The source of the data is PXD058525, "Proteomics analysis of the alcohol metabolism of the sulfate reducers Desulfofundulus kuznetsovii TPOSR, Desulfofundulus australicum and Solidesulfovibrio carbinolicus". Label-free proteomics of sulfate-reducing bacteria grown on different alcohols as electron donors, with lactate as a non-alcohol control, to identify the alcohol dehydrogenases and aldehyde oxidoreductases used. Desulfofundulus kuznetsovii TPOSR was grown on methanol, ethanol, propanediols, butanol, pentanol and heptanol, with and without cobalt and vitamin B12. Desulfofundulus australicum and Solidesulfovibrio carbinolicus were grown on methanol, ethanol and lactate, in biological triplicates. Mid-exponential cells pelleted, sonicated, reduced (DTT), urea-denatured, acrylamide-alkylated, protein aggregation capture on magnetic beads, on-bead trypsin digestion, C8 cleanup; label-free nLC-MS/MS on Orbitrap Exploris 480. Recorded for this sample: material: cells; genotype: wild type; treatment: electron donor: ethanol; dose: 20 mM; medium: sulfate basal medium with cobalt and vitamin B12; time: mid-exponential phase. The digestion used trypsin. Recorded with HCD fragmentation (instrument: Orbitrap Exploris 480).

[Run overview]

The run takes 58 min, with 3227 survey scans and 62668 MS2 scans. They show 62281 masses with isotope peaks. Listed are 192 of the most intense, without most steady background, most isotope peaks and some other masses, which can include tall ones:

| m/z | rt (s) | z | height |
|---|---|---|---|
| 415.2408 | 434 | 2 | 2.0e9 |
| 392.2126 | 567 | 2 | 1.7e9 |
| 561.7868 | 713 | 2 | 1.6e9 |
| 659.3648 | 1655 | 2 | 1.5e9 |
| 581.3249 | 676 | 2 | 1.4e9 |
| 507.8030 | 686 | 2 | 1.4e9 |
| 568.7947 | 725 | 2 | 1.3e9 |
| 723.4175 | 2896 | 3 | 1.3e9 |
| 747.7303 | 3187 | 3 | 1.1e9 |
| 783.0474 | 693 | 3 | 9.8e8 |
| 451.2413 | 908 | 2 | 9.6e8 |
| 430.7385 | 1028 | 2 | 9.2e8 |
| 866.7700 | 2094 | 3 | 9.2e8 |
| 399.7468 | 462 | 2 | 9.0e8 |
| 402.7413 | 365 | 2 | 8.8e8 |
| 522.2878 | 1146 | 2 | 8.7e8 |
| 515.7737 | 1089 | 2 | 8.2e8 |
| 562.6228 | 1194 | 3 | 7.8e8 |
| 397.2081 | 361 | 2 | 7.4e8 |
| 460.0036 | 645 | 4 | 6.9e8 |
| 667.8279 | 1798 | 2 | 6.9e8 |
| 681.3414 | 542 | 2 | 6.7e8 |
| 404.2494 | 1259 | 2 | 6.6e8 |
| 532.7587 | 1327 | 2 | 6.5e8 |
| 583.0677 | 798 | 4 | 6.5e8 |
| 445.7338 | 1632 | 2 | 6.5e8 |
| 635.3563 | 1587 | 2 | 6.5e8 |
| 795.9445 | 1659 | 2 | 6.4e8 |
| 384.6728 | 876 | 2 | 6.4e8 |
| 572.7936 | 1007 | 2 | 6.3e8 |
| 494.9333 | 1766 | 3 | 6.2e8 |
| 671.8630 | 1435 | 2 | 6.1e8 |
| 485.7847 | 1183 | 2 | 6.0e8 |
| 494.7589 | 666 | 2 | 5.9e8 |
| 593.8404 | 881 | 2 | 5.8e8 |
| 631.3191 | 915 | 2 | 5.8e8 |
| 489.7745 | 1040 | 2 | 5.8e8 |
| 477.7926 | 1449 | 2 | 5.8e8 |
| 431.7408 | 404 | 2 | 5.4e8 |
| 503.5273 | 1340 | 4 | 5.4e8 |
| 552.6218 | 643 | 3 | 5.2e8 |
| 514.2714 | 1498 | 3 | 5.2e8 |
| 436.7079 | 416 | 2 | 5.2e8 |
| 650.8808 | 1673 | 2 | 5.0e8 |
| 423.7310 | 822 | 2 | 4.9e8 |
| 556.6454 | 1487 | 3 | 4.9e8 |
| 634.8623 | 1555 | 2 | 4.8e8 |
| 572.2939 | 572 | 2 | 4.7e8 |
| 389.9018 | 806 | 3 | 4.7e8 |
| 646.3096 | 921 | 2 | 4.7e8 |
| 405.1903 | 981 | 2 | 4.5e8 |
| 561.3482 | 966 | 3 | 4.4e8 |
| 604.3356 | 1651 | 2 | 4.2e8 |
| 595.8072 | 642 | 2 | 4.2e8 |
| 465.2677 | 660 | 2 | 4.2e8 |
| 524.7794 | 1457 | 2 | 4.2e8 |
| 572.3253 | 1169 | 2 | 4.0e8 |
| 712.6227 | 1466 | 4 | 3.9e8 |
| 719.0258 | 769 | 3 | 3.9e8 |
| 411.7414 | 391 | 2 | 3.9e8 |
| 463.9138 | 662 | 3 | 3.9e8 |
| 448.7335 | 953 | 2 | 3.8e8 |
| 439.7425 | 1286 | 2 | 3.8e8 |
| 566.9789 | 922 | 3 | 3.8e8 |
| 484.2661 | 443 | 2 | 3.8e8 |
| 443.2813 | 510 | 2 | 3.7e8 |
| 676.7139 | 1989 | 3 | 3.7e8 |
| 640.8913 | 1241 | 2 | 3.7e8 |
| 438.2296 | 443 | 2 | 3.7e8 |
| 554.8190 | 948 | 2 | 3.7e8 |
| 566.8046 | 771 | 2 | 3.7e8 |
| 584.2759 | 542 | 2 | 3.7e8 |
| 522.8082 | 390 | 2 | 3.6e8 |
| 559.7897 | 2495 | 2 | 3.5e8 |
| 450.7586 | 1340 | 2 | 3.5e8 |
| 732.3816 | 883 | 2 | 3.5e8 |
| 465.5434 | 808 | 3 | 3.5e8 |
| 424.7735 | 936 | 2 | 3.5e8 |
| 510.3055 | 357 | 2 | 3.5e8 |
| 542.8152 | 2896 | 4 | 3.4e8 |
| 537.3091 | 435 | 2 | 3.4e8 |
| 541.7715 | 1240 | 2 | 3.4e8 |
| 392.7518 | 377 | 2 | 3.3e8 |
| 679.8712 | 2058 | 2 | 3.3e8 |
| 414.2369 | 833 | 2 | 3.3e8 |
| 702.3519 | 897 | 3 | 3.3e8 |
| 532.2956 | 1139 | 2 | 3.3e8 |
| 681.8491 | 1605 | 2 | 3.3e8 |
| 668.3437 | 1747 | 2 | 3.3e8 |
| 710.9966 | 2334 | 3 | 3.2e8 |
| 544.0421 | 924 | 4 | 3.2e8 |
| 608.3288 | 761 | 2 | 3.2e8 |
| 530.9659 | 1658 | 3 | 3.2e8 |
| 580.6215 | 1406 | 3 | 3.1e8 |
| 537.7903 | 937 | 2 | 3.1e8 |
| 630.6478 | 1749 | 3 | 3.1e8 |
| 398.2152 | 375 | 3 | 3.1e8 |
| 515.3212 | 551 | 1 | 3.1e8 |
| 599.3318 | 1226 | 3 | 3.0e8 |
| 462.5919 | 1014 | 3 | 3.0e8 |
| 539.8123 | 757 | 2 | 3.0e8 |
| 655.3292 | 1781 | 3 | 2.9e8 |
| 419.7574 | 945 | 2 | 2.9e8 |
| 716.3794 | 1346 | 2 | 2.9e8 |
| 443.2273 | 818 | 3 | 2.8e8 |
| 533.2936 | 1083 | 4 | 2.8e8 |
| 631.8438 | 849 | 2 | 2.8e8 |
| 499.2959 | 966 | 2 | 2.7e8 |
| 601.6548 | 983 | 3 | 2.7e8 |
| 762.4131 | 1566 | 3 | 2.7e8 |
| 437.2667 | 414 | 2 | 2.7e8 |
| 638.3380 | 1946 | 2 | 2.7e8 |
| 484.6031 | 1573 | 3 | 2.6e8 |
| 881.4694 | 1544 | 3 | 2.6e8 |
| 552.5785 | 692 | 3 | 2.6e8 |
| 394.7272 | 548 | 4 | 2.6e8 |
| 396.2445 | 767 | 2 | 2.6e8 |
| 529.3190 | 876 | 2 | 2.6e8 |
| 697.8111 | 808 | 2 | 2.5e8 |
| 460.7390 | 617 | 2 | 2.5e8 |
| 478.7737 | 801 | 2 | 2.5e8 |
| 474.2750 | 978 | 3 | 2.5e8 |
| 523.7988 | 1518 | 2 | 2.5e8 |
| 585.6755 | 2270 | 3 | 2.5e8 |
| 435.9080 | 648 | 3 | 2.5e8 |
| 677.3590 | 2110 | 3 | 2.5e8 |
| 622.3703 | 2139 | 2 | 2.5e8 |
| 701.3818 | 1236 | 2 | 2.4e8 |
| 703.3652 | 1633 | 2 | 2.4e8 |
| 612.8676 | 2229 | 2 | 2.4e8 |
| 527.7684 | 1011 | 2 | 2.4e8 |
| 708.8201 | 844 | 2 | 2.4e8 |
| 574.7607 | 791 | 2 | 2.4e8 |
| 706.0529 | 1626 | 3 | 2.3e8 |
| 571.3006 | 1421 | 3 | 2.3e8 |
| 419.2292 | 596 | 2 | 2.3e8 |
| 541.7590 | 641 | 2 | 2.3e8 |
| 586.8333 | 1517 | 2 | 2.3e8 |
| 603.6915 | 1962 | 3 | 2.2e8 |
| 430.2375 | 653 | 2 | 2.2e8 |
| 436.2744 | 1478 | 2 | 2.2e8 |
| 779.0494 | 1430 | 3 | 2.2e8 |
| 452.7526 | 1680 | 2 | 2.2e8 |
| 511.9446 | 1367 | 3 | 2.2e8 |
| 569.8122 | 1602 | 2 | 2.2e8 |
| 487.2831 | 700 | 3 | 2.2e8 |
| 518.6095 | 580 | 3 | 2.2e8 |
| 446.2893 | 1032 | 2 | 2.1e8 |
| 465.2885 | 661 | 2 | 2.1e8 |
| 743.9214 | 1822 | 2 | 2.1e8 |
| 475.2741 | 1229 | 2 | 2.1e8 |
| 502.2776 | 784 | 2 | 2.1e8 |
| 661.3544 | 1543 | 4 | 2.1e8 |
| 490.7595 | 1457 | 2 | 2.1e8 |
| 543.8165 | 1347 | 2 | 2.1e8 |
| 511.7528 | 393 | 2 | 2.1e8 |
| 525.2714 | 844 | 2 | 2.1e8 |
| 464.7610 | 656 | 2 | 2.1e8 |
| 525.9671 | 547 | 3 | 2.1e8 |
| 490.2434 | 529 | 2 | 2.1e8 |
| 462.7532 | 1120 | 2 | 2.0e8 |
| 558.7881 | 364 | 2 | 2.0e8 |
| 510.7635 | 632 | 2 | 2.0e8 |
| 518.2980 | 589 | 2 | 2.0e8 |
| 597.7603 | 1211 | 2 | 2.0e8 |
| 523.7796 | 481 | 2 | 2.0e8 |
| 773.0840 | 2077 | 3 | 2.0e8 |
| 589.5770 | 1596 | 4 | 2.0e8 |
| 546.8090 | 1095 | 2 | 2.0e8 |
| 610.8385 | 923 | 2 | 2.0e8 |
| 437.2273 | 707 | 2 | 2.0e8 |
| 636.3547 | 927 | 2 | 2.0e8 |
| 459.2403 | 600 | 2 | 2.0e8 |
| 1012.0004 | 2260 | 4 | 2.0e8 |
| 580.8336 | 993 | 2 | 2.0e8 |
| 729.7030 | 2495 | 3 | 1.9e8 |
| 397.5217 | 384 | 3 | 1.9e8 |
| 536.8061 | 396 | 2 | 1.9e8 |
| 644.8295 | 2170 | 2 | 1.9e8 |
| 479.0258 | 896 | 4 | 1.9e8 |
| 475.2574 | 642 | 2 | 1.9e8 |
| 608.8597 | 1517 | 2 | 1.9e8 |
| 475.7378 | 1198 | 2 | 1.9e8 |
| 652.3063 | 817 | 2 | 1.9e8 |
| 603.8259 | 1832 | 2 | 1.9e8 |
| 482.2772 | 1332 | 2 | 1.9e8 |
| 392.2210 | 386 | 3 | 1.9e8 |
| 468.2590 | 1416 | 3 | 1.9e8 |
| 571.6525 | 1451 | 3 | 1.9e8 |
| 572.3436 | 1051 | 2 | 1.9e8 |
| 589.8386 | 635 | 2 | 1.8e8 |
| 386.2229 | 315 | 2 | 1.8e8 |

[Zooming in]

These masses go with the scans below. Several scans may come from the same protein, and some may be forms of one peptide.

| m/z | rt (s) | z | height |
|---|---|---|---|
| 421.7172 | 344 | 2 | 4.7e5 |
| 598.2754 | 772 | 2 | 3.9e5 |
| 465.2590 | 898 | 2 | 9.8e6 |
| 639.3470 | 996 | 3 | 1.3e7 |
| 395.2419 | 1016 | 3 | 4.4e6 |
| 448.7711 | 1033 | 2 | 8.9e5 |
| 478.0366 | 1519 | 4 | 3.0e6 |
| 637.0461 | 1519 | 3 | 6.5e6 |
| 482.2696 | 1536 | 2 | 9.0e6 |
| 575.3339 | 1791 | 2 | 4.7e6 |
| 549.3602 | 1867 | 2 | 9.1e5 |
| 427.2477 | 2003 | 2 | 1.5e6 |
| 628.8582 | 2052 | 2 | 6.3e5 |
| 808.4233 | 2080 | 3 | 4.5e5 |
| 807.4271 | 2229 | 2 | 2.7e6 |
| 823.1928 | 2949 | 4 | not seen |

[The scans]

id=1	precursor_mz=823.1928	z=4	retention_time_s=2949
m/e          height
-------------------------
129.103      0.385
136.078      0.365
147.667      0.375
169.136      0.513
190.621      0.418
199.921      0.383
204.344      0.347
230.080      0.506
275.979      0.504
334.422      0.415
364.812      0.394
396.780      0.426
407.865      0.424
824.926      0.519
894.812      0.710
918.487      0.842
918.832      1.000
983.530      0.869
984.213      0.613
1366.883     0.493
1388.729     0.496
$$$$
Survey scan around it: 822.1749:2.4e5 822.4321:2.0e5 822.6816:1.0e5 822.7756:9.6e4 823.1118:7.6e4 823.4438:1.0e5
Proposed peptide: no confident match

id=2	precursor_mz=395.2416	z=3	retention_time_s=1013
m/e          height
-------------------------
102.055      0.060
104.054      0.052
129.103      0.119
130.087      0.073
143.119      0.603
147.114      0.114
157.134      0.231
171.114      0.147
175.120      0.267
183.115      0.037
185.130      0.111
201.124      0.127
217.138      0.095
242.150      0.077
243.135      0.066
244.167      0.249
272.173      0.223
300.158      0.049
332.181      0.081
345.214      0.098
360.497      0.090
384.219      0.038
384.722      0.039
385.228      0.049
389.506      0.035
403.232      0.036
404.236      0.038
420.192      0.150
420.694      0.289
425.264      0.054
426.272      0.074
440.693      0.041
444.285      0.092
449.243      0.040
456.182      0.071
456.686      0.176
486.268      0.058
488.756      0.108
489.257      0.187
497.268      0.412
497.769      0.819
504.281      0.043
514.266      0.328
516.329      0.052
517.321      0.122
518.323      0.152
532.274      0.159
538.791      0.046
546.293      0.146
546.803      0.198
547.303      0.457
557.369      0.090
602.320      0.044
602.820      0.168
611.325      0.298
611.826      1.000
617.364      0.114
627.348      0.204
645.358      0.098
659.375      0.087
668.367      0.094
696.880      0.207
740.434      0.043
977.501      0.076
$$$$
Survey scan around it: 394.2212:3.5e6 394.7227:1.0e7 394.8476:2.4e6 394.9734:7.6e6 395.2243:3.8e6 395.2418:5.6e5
Proposed peptide: LRDEILVTPK - strong
Protein: Phenylacetate-coenzyme A ligase (C3Y92_12505, A0A4P6HLI3, Solidesulfovibrio carbinolicus)
Peak assignments: 102.055: Imm-E; 129.103: y1-H2O; 130.087: y1-NH3; 147.114: y1; 244.167: y2; 345.214: y3; 426.272: y4-H2O; 444.285: y4; 486.268: a4; 514.266: b4; 557.369: y5; 627.348: b5; 740.434: b6

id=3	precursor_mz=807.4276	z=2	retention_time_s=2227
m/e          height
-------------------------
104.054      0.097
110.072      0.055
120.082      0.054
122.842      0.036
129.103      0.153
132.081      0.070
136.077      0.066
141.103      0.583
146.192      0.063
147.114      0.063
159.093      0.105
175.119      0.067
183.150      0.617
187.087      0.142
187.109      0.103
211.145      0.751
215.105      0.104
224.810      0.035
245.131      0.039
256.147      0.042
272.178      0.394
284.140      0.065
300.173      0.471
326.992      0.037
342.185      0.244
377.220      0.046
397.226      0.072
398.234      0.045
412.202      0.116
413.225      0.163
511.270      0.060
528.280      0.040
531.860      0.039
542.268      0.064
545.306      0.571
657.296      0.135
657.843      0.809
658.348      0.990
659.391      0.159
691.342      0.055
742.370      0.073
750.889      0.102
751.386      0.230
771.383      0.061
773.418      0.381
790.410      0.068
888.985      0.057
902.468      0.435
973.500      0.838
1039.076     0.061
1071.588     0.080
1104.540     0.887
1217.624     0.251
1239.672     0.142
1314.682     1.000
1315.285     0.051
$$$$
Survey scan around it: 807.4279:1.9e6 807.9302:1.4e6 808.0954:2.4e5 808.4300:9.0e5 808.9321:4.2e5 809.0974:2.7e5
Proposed peptide: IWPLMAEDLPATTR - very strong
Protein: Glycolate oxidase iron-sulfur subunit (C3Y92_09505, A0A4P6HKI9, Solidesulfovibrio carbinolicus)
Peak assignments: 104.054: Imm-M; 159.093: Imm-W; 175.119: y1; 183.150: internal-PL-CO; 211.145: internal-PL; 245.131: internal-LM; 256.147: internal-WP-CO; 272.178: a2; 284.140: internal-WP; 300.173: b2; 342.185: internal-PLM; 377.220: y3; 397.226: b3; 413.225: internal-PLMA; 528.280: y5-NH3; 542.268: internal-PLMAE; 545.306: y5; 657.296: internal-PLMAED; 657.843: y12++; 658.348: y12++ isotope; 742.370: y13-NH3++; 750.889: y13++; 773.418: y7; 902.468: y8; 973.500: y9; 1104.540: y10; 1217.624: y11; 1314.682: y12

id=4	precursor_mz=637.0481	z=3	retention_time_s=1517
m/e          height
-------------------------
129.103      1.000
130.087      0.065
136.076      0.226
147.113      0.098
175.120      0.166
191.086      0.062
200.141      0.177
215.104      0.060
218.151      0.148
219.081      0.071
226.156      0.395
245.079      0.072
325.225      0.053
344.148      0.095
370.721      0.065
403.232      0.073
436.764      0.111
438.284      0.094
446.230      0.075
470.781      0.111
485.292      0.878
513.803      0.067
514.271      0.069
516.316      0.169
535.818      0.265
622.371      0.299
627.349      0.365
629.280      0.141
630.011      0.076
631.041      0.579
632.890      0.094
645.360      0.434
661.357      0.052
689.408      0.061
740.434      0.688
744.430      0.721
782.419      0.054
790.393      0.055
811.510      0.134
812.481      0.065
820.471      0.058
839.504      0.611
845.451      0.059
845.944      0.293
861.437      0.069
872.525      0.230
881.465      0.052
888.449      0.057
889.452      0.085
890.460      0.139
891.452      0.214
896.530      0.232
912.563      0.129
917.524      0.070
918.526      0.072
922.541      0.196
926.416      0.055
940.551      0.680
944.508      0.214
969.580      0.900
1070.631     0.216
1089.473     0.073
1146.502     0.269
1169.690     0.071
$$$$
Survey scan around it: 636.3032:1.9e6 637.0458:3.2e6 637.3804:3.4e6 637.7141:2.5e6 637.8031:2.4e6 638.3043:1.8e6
Compared with scan 2, this peptide measures about 725.42 Da heavier. The peaks in common include that scan's b5 and b6. Moved by the same mass: that scan's y1 to 872.525 (y7 here), y2 to 969.580 (y8 here), y3 to 1070.631 (y9 here), y4 to 1169.690 (y10 here).
Proposed peptide: LRDEILVTPKVELVER - very strong
Protein: Phenylacetate-coenzyme A ligase (C3Y92_12505, A0A4P6HLI3, Solidesulfovibrio carbinolicus)
Peak assignments: 175.120: y1; 226.156: internal-PK; 245.079: internal-DE; 325.225: internal-PKV; 370.721: b6++; 403.232: y3; 436.764: y7++; 470.781: b8++; 485.292: y8++; 516.316: y4; 535.818: y9++; 627.349: b5; 631.041: p-H2O+++; 632.890: b11++; 645.360: y5; 740.434: b6; 744.430: y6; 811.510: a7; 820.471: y14++; 839.504: b7; 872.525: y7; 912.563: a8; 922.541: b8-H2O; 940.551: b8; 969.580: y8; 1070.631: y9; 1169.690: y10

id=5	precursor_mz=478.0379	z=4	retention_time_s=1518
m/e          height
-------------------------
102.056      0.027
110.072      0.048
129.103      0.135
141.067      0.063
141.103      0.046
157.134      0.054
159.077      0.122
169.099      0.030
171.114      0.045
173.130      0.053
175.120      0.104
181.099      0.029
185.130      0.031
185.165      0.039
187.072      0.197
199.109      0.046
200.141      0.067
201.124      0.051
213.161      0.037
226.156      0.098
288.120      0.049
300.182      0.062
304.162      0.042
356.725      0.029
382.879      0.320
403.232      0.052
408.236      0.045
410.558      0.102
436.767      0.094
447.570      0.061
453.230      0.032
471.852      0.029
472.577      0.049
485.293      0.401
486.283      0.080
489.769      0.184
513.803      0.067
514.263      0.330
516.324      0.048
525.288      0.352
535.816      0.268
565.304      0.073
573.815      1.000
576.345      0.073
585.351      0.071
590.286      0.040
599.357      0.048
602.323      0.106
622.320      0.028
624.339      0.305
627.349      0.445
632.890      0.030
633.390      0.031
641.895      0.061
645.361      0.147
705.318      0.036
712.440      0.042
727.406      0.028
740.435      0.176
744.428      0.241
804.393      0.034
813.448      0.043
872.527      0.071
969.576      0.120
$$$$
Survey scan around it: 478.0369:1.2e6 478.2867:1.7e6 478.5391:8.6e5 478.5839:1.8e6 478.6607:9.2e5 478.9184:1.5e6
The same neutral mass as scan 4, at another charge and at about the same time. Shared peaks include scan 4's y4, y5, y6, y7, y7++, y8, y8++ and y9++.
Proposed peptide: LRDEILVTPKVELVER - very strong
Protein: Phenylacetate-coenzyme A ligase (C3Y92_12505, A0A4P6HLI3, Solidesulfovibrio carbinolicus)
Peak assignments: 102.056: Imm-E; 175.120: y1; 304.162: y2; 403.232: y3; 436.767: y7++; 485.293: y8++; 514.263: b4; 516.324: y4; 535.816: y9++; 576.345: y10-H2O++; 585.351: y10++; 599.357: y15+++; 627.349: b5; 632.890: b11++; 633.390: b11++ isotope; 641.895: y11++; 645.361: y5; 712.440: a6; 727.406: y6-NH3; 740.435: b6; 744.428: y6; 872.527: y7; 969.576: y8
Probable co-eluting peptide: NIAIIAHVDHGKTTLVDHMFR/5 at m/z 478.46, with 453.230: y3; 590.286: y4; 705.318: y5; 804.393: y6

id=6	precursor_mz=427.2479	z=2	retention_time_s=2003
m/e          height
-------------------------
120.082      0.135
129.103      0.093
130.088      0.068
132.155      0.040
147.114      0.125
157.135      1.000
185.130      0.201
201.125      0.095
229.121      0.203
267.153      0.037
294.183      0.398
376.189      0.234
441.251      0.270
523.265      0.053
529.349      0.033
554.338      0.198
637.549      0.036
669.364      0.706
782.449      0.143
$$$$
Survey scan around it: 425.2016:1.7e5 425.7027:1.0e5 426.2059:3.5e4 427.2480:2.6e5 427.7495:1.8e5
Proposed peptide: ALDIFFK - very strong
Protein: Glycolate oxidase iron-sulfur subunit (C3Y92_09505, A0A4P6HKI9, Solidesulfovibrio carbinolicus)
Peak assignments: 120.082: Imm-F; 129.103: y1-H2O; 130.088: y1-NH3; 147.114: y1; 157.135: a2; 185.130: b2; 201.125: internal-LD-CO; 229.121: internal-LD; 294.183: y2; 376.189: internal-DIF; 441.251: y3; 554.338: y4; 669.364: y5; 782.449: y6

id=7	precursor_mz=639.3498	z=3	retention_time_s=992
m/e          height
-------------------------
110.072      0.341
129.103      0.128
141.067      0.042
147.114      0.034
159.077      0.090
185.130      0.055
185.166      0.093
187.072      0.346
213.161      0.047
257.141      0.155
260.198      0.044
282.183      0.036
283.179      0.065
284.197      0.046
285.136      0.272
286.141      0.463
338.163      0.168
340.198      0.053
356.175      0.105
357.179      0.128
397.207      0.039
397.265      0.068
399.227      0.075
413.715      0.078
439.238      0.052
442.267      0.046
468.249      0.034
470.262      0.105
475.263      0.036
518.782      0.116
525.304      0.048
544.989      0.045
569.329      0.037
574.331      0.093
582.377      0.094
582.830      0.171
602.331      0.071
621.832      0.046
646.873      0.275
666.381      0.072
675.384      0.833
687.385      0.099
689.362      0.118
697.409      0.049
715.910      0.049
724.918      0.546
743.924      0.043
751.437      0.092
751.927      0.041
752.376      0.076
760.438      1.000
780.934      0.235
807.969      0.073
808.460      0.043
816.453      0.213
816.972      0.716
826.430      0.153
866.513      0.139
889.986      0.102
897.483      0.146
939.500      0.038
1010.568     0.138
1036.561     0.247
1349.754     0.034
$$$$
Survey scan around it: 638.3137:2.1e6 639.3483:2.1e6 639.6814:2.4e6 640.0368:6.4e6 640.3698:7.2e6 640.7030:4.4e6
Proposed peptide: HFAPLADKPLHDVATQR - very strong
Protein: Glycolate oxidase iron-sulfur subunit (C3Y92_09505, A0A4P6HKI9, Solidesulfovibrio carbinolicus)
Peak assignments: 110.072: Imm-H; 257.141: a2; 282.183: internal-APL; 285.136: b2; 338.163: b3-H2O; 356.175: b3; 397.207: internal-PLAD; 413.715: y7++; 470.262: y8++; 475.263: y4; 518.782: y9++; 525.304: internal-PLADK; 574.331: y5; 582.830: y10++; 689.362: y6; 752.376: b7; 780.934: y14++; 816.453: y15++; 826.430: y7; 889.986: y16++; 939.500: y8; 1036.561: y9
Probable co-eluting peptide: GEVIAVGPGKLAEDGKHLK/3 at m/z 640.03, with 147.114: y1; 187.072: b2; 260.198: y2; 286.141: b3; 399.227: b4; 569.329: b6; 582.377: y5; 897.483: y8; 1010.568: y9; 1349.754: y13

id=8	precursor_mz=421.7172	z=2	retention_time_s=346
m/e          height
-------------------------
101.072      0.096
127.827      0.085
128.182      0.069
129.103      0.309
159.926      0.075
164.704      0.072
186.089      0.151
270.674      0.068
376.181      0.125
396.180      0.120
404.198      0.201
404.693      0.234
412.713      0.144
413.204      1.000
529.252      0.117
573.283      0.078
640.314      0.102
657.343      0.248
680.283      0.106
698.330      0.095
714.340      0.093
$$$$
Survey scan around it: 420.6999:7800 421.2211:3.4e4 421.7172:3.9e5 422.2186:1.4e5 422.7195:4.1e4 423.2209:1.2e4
Proposed peptide: no reliable match

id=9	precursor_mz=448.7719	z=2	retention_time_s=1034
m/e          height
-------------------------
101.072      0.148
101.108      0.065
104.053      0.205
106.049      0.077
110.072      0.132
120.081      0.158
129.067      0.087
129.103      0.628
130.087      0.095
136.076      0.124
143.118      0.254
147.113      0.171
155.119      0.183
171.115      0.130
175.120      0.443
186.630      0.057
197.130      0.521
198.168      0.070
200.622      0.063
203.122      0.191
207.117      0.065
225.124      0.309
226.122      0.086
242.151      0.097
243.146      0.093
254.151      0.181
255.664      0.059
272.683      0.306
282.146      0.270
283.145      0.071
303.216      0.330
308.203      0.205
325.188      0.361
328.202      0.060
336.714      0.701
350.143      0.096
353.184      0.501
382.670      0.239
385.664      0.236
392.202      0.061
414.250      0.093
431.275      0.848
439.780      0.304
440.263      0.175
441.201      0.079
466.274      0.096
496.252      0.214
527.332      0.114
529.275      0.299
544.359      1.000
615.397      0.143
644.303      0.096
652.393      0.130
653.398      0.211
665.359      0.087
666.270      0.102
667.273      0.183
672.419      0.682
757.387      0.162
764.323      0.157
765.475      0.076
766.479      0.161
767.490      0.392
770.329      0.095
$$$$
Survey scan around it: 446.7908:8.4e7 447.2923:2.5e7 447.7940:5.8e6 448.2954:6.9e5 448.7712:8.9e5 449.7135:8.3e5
Proposed peptide: [Gln->pyro-Glu]-QLGALQKR - very strong
Protein: Phenylacetate-coenzyme A ligase (C3Y92_12505, A0A4P6HLI3, Solidesulfovibrio carbinolicus)
Peak assignments: 101.072: Imm-Q; 101.108: Imm-K; 129.067: internal-GA; 143.118: internal-LG-CO; 171.115: internal-LG; 175.120: y1; 197.130: a2; 225.124: b2; 242.151: internal-LQ; 254.151: a3; 272.683: y4++; 282.146: b3; 303.216: y2; 308.203: y5++; 325.188: a4; 328.202: y6-NH3++; 336.714: y6++; 353.184: b4; 414.250: y3-NH3; 431.275: y3; 440.263: p-NH3++; 466.274: b5; 527.332: y4-NH3; 544.359: y4; 615.397: y5; 672.419: y6

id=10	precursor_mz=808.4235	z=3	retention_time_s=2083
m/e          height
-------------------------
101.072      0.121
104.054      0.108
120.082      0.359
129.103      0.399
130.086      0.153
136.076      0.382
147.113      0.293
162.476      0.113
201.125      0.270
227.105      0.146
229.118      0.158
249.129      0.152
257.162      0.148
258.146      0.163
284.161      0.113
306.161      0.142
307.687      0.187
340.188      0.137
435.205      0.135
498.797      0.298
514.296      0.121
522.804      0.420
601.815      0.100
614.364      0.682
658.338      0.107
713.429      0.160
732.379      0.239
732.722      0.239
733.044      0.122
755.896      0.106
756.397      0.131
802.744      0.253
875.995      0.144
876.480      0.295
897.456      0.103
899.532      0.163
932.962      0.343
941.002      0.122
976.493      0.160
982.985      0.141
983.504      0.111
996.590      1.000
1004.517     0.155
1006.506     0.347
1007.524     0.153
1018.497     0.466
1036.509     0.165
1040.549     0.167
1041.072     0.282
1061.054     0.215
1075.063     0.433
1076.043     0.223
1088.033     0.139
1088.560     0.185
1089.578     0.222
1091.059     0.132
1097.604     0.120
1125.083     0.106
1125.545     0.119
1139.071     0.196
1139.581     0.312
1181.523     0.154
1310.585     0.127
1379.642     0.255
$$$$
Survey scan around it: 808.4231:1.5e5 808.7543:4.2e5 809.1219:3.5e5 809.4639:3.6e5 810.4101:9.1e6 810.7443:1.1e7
Proposed peptide: VEIRDEFFVEDMRQLGALQK - strong
Protein: Phenylacetate-coenzyme A ligase (C3Y92_12505, A0A4P6HLI3, Solidesulfovibrio carbinolicus)
Peak assignments: 101.072: Imm-Q; 104.054: Imm-M; 120.082: Imm-F; 129.103: y1-H2O; 130.086: y1-NH3; 147.113: y1; 201.125: a2; 229.118: b2; 257.162: y2-H2O; 258.146: y2-NH3; 514.296: y9-NH3++; 522.804: y9++; 732.379: y18+++; 802.744: p-NH3+++; 897.456: y15-NH3++; 982.985: b16++; 1018.497: b17++; 1036.509: b8; 1139.071: b19++; 1139.581: b19++ isotope; 1379.642: b11
Probable co-eluting peptide: INKPGGVYM[Oxidation]LPELPSVVPGALTR/3 at m/z 808.79, with 614.364: y6; 713.429: y7; 899.532: y9; 976.493: b9; 996.590: y10; 1089.578: b10

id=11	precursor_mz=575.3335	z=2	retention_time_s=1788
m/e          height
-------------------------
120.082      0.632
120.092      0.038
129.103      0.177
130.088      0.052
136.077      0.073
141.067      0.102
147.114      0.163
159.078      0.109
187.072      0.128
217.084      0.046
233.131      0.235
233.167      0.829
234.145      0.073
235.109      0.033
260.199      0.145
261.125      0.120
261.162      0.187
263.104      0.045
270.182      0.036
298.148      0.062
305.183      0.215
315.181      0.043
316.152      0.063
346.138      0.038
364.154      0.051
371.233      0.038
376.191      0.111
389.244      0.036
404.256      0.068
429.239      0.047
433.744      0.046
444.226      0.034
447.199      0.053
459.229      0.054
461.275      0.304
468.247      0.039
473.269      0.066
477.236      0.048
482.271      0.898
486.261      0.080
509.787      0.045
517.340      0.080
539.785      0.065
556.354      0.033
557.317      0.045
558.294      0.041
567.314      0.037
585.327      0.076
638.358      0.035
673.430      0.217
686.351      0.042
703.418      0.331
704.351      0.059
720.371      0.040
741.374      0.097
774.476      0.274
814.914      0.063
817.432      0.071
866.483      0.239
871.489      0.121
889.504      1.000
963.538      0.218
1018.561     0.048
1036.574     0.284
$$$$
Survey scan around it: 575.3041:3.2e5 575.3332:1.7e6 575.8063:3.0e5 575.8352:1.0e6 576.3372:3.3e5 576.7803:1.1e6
Proposed peptide: LFDTVLGVASK - very strong
Protein: Glycolate oxidase iron-sulfur subunit (C3Y92_09505, A0A4P6HKI9, Solidesulfovibrio carbinolicus)
Peak assignments: 120.082: Imm-F; 129.103: y1-H2O; 130.088: y1-NH3; 141.067: internal-AS-H2O; 147.114: y1; 159.078: internal-AS; 217.084: internal-DT; 233.167: a2; 234.145: y2; 235.109: internal-FD-CO; 261.162: b2; 263.104: internal-FD; 270.182: internal-VLG; 305.183: y3; 316.152: internal-DTV; 364.154: internal-FDT; 371.233: internal-TVLG; 376.191: b3; 404.256: y4; 429.239: internal-DTVL; 459.229: b4-H2O; 461.275: y5; 477.236: b4; 509.787: y10-H2O++; 556.354: y6-H2O; 558.294: b5-H2O; 673.430: y7; 774.476: y8; 871.489: y9-H2O; 889.504: y9; 1018.561: y10-H2O; 1036.574: y10

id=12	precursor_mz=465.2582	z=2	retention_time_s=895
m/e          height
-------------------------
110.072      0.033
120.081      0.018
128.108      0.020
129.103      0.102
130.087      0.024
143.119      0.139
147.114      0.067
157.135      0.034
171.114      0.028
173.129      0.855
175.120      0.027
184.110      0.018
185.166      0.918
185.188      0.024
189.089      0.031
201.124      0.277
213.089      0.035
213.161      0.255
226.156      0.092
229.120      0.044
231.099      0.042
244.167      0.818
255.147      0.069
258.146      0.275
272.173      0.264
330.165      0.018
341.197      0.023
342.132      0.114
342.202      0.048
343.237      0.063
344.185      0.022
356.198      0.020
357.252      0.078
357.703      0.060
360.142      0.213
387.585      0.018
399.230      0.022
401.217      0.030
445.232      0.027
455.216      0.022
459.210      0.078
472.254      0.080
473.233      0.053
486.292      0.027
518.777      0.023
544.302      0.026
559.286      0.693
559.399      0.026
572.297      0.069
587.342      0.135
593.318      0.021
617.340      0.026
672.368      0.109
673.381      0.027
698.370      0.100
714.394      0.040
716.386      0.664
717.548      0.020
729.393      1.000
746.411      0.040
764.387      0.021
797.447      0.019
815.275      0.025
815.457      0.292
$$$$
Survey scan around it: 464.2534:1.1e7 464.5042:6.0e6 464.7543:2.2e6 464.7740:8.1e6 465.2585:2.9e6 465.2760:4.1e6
Proposed peptide: SLGISAEPR - very strong
Protein: Glycolate oxidase iron-sulfur subunit (C3Y92_09505, A0A4P6HKI9, Solidesulfovibrio carbinolicus)
Peak assignments: 143.119: internal-LG-CO; 171.114: internal-LG; 173.129: a2; 175.120: y1; 201.124: b2; 255.147: y2-NH3; 258.146: b3; 272.173: y2; 356.198: y7-H2O++; 401.217: y3; 472.254: y4; 559.286: y5; 672.368: y6; 729.393: y7
Probable co-eluting peptide: IVETEIPK/2 at m/z 464.77, with 147.114: y1; 213.161: b2; 244.167: y2; 342.202: b3; 357.252: y3; 486.292: y4; 572.297: b5; 587.342: y5; 716.386: y6; 815.457: y7

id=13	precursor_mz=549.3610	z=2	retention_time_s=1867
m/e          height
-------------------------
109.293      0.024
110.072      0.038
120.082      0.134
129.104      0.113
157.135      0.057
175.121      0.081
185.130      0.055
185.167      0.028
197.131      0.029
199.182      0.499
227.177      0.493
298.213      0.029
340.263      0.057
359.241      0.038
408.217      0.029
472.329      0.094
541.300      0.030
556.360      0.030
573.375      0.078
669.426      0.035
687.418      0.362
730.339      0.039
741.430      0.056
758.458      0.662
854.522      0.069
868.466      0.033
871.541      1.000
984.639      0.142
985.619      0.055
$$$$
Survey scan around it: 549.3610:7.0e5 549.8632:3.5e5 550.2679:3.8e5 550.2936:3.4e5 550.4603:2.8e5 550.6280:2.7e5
Proposed peptide: ILLANTLLAR - very strong
Protein: Methyltransferase domain-containing protein (C3Y92_06625, A0A4P6HJ96, Solidesulfovibrio carbinolicus)
Peak assignments: 157.135: internal-LA-CO; 175.121: y1; 185.130: internal-LA; 199.182: a2; 227.177: b2; 298.213: internal-LLA; 340.263: b3; 359.241: y3; 472.329: y4; 573.375: y5; 687.418: y6; 741.430: y7-NH3; 758.458: y7; 854.522: y8-NH3; 871.541: y8; 984.639: y9

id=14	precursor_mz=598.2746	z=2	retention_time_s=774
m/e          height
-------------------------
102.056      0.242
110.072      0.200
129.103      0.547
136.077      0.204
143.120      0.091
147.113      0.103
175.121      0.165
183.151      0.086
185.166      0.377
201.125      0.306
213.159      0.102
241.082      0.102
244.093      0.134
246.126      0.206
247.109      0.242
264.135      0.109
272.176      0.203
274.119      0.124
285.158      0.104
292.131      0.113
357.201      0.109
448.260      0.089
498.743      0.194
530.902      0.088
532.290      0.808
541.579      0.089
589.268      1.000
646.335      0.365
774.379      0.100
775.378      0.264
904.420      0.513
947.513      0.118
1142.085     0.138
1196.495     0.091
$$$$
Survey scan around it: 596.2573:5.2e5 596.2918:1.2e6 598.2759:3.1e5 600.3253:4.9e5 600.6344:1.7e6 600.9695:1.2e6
Proposed peptide: QYEENPYPR - very strong
Protein: Methyltransferase domain-containing protein (C3Y92_06625, A0A4P6HJ96, Solidesulfovibrio carbinolicus)
Peak assignments: 102.056: Imm-E; 136.077: Imm-Y; 175.121: y1; 244.093: internal-EN; 264.135: a2; 272.176: y2; 274.119: b2-H2O; 292.131: b2; 532.290: y4; 589.268: p-H2O++; 646.335: y5; 775.378: y6; 904.420: y7

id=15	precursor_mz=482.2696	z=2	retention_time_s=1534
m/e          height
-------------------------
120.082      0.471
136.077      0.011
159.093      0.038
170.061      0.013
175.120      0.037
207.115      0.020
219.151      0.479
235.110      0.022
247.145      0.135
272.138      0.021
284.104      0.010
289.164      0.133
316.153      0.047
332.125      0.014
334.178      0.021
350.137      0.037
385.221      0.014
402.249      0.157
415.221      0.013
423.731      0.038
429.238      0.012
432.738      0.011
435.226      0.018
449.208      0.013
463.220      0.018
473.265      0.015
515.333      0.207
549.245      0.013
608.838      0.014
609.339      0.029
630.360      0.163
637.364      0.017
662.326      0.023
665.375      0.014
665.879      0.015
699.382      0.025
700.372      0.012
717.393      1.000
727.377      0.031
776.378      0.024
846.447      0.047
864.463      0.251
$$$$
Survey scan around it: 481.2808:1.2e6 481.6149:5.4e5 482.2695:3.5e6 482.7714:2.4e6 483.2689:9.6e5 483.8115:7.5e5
Proposed peptide: VFSDLIGGR - very strong
Protein: Glycolate oxidase iron-sulfur subunit (C3Y92_09505, A0A4P6HKI9, Solidesulfovibrio carbinolicus)
Peak assignments: 120.082: Imm-F; 175.120: y1; 207.115: internal-FS-CO; 219.151: a2; 235.110: internal-FS; 247.145: b2; 272.138: y3-NH3; 289.164: y3; 316.153: internal-SDL; 332.125: internal-FSD-H2O; 334.178: b3; 350.137: internal-FSD; 385.221: y4-NH3; 402.249: y4; 423.731: y8-H2O++; 429.238: internal-SDLI; 432.738: y8++; 449.208: b4; 463.220: internal-FSDL; 473.265: p-H2O++; 515.333: y5; 630.360: y6; 699.382: y7-H2O; 700.372: y7-NH3; 717.393: y7; 846.447: y8-H2O; 864.463: y8

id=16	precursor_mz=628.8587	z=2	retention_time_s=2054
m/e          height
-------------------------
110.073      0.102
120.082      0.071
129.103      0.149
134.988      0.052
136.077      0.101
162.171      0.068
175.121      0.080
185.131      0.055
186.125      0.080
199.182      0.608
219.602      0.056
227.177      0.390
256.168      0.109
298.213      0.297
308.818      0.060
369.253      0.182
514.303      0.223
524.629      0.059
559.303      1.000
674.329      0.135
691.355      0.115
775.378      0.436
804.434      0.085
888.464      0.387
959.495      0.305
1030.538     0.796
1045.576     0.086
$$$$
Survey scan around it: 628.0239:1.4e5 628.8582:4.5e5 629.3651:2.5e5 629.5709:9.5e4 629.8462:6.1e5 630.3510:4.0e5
Proposed peptide: LLAALTDPWTR - very strong
Protein: Methyltransferase domain-containing protein (C3Y92_06625, A0A4P6HJ96, Solidesulfovibrio carbinolicus)
Peak assignments: 175.121: y1; 185.131: internal-LA; 199.182: a2; 227.177: b2; 256.168: internal-LAA; 298.213: b3; 369.253: b4; 559.303: y4; 674.329: y5; 775.378: y6; 888.464: y7; 959.495: y8; 1030.538: y9

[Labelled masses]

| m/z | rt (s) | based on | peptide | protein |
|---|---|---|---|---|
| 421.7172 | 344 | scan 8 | unassigned | - |
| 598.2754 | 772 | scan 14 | QYEENPYPR | Methyltransferase domain-containing protein (A0A4P6HJ96) |
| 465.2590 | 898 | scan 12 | SLGISAEPR | Glycolate oxidase iron-sulfur subunit (A0A4P6HKI9) |
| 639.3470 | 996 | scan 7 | HFAPLADKPLHDVATQR | Glycolate oxidase iron-sulfur subunit (A0A4P6HKI9) |
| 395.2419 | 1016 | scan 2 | LRDEILVTPK | Phenylacetate-coenzyme A ligase (A0A4P6HLI3) |
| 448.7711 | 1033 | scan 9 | [Gln->pyro-Glu]-QLGALQKR | Phenylacetate-coenzyme A ligase (A0A4P6HLI3) |
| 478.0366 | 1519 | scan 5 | LRDEILVTPKVELVER | Phenylacetate-coenzyme A ligase (A0A4P6HLI3) |
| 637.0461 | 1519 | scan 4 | LRDEILVTPKVELVER | Phenylacetate-coenzyme A ligase (A0A4P6HLI3) |
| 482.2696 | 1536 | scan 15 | VFSDLIGGR | Glycolate oxidase iron-sulfur subunit (A0A4P6HKI9) |
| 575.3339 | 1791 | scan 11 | LFDTVLGVASK | Glycolate oxidase iron-sulfur subunit (A0A4P6HKI9) |
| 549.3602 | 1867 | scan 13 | ILLANTLLAR | Methyltransferase domain-containing protein (A0A4P6HJ96) |
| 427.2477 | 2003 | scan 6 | ALDIFFK | Glycolate oxidase iron-sulfur subunit (A0A4P6HKI9) |
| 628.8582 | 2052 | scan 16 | LLAALTDPWTR | Methyltransferase domain-containing protein (A0A4P6HJ96) |
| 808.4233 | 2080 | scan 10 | VEIRDEFFVEDMRQLGALQK | Phenylacetate-coenzyme A ligase (A0A4P6HLI3) |
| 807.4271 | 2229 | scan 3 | IWPLMAEDLPATTR | Glycolate oxidase iron-sulfur subunit (A0A4P6HKI9) |
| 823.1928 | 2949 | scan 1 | unassigned | - |

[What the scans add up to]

- Scans 2, 4, 5, 9 and 10: 4 peptides of Phenylacetate-coenzyme A ligase (C3Y92_12505, A0A4P6HLI3, Solidesulfovibrio carbinolicus). These scans cover residues 372-392 and 397-412 of its 433 residues.
- Scans 3, 6, 7, 11, 12 and 15: 6 peptides of Glycolate oxidase iron-sulfur subunit (C3Y92_09505, A0A4P6HKI9, Solidesulfovibrio carbinolicus). These scans cover residues 88-94, 122-132, 152-177, 273-286 and 334-342 of its 434 residues.
- Scans 13, 14 and 16: 3 peptides of Methyltransferase domain-containing protein (C3Y92_06625, A0A4P6HJ96, Solidesulfovibrio carbinolicus). These scans cover residues 222-231, 277-287 and 501-509 of its 785 residues.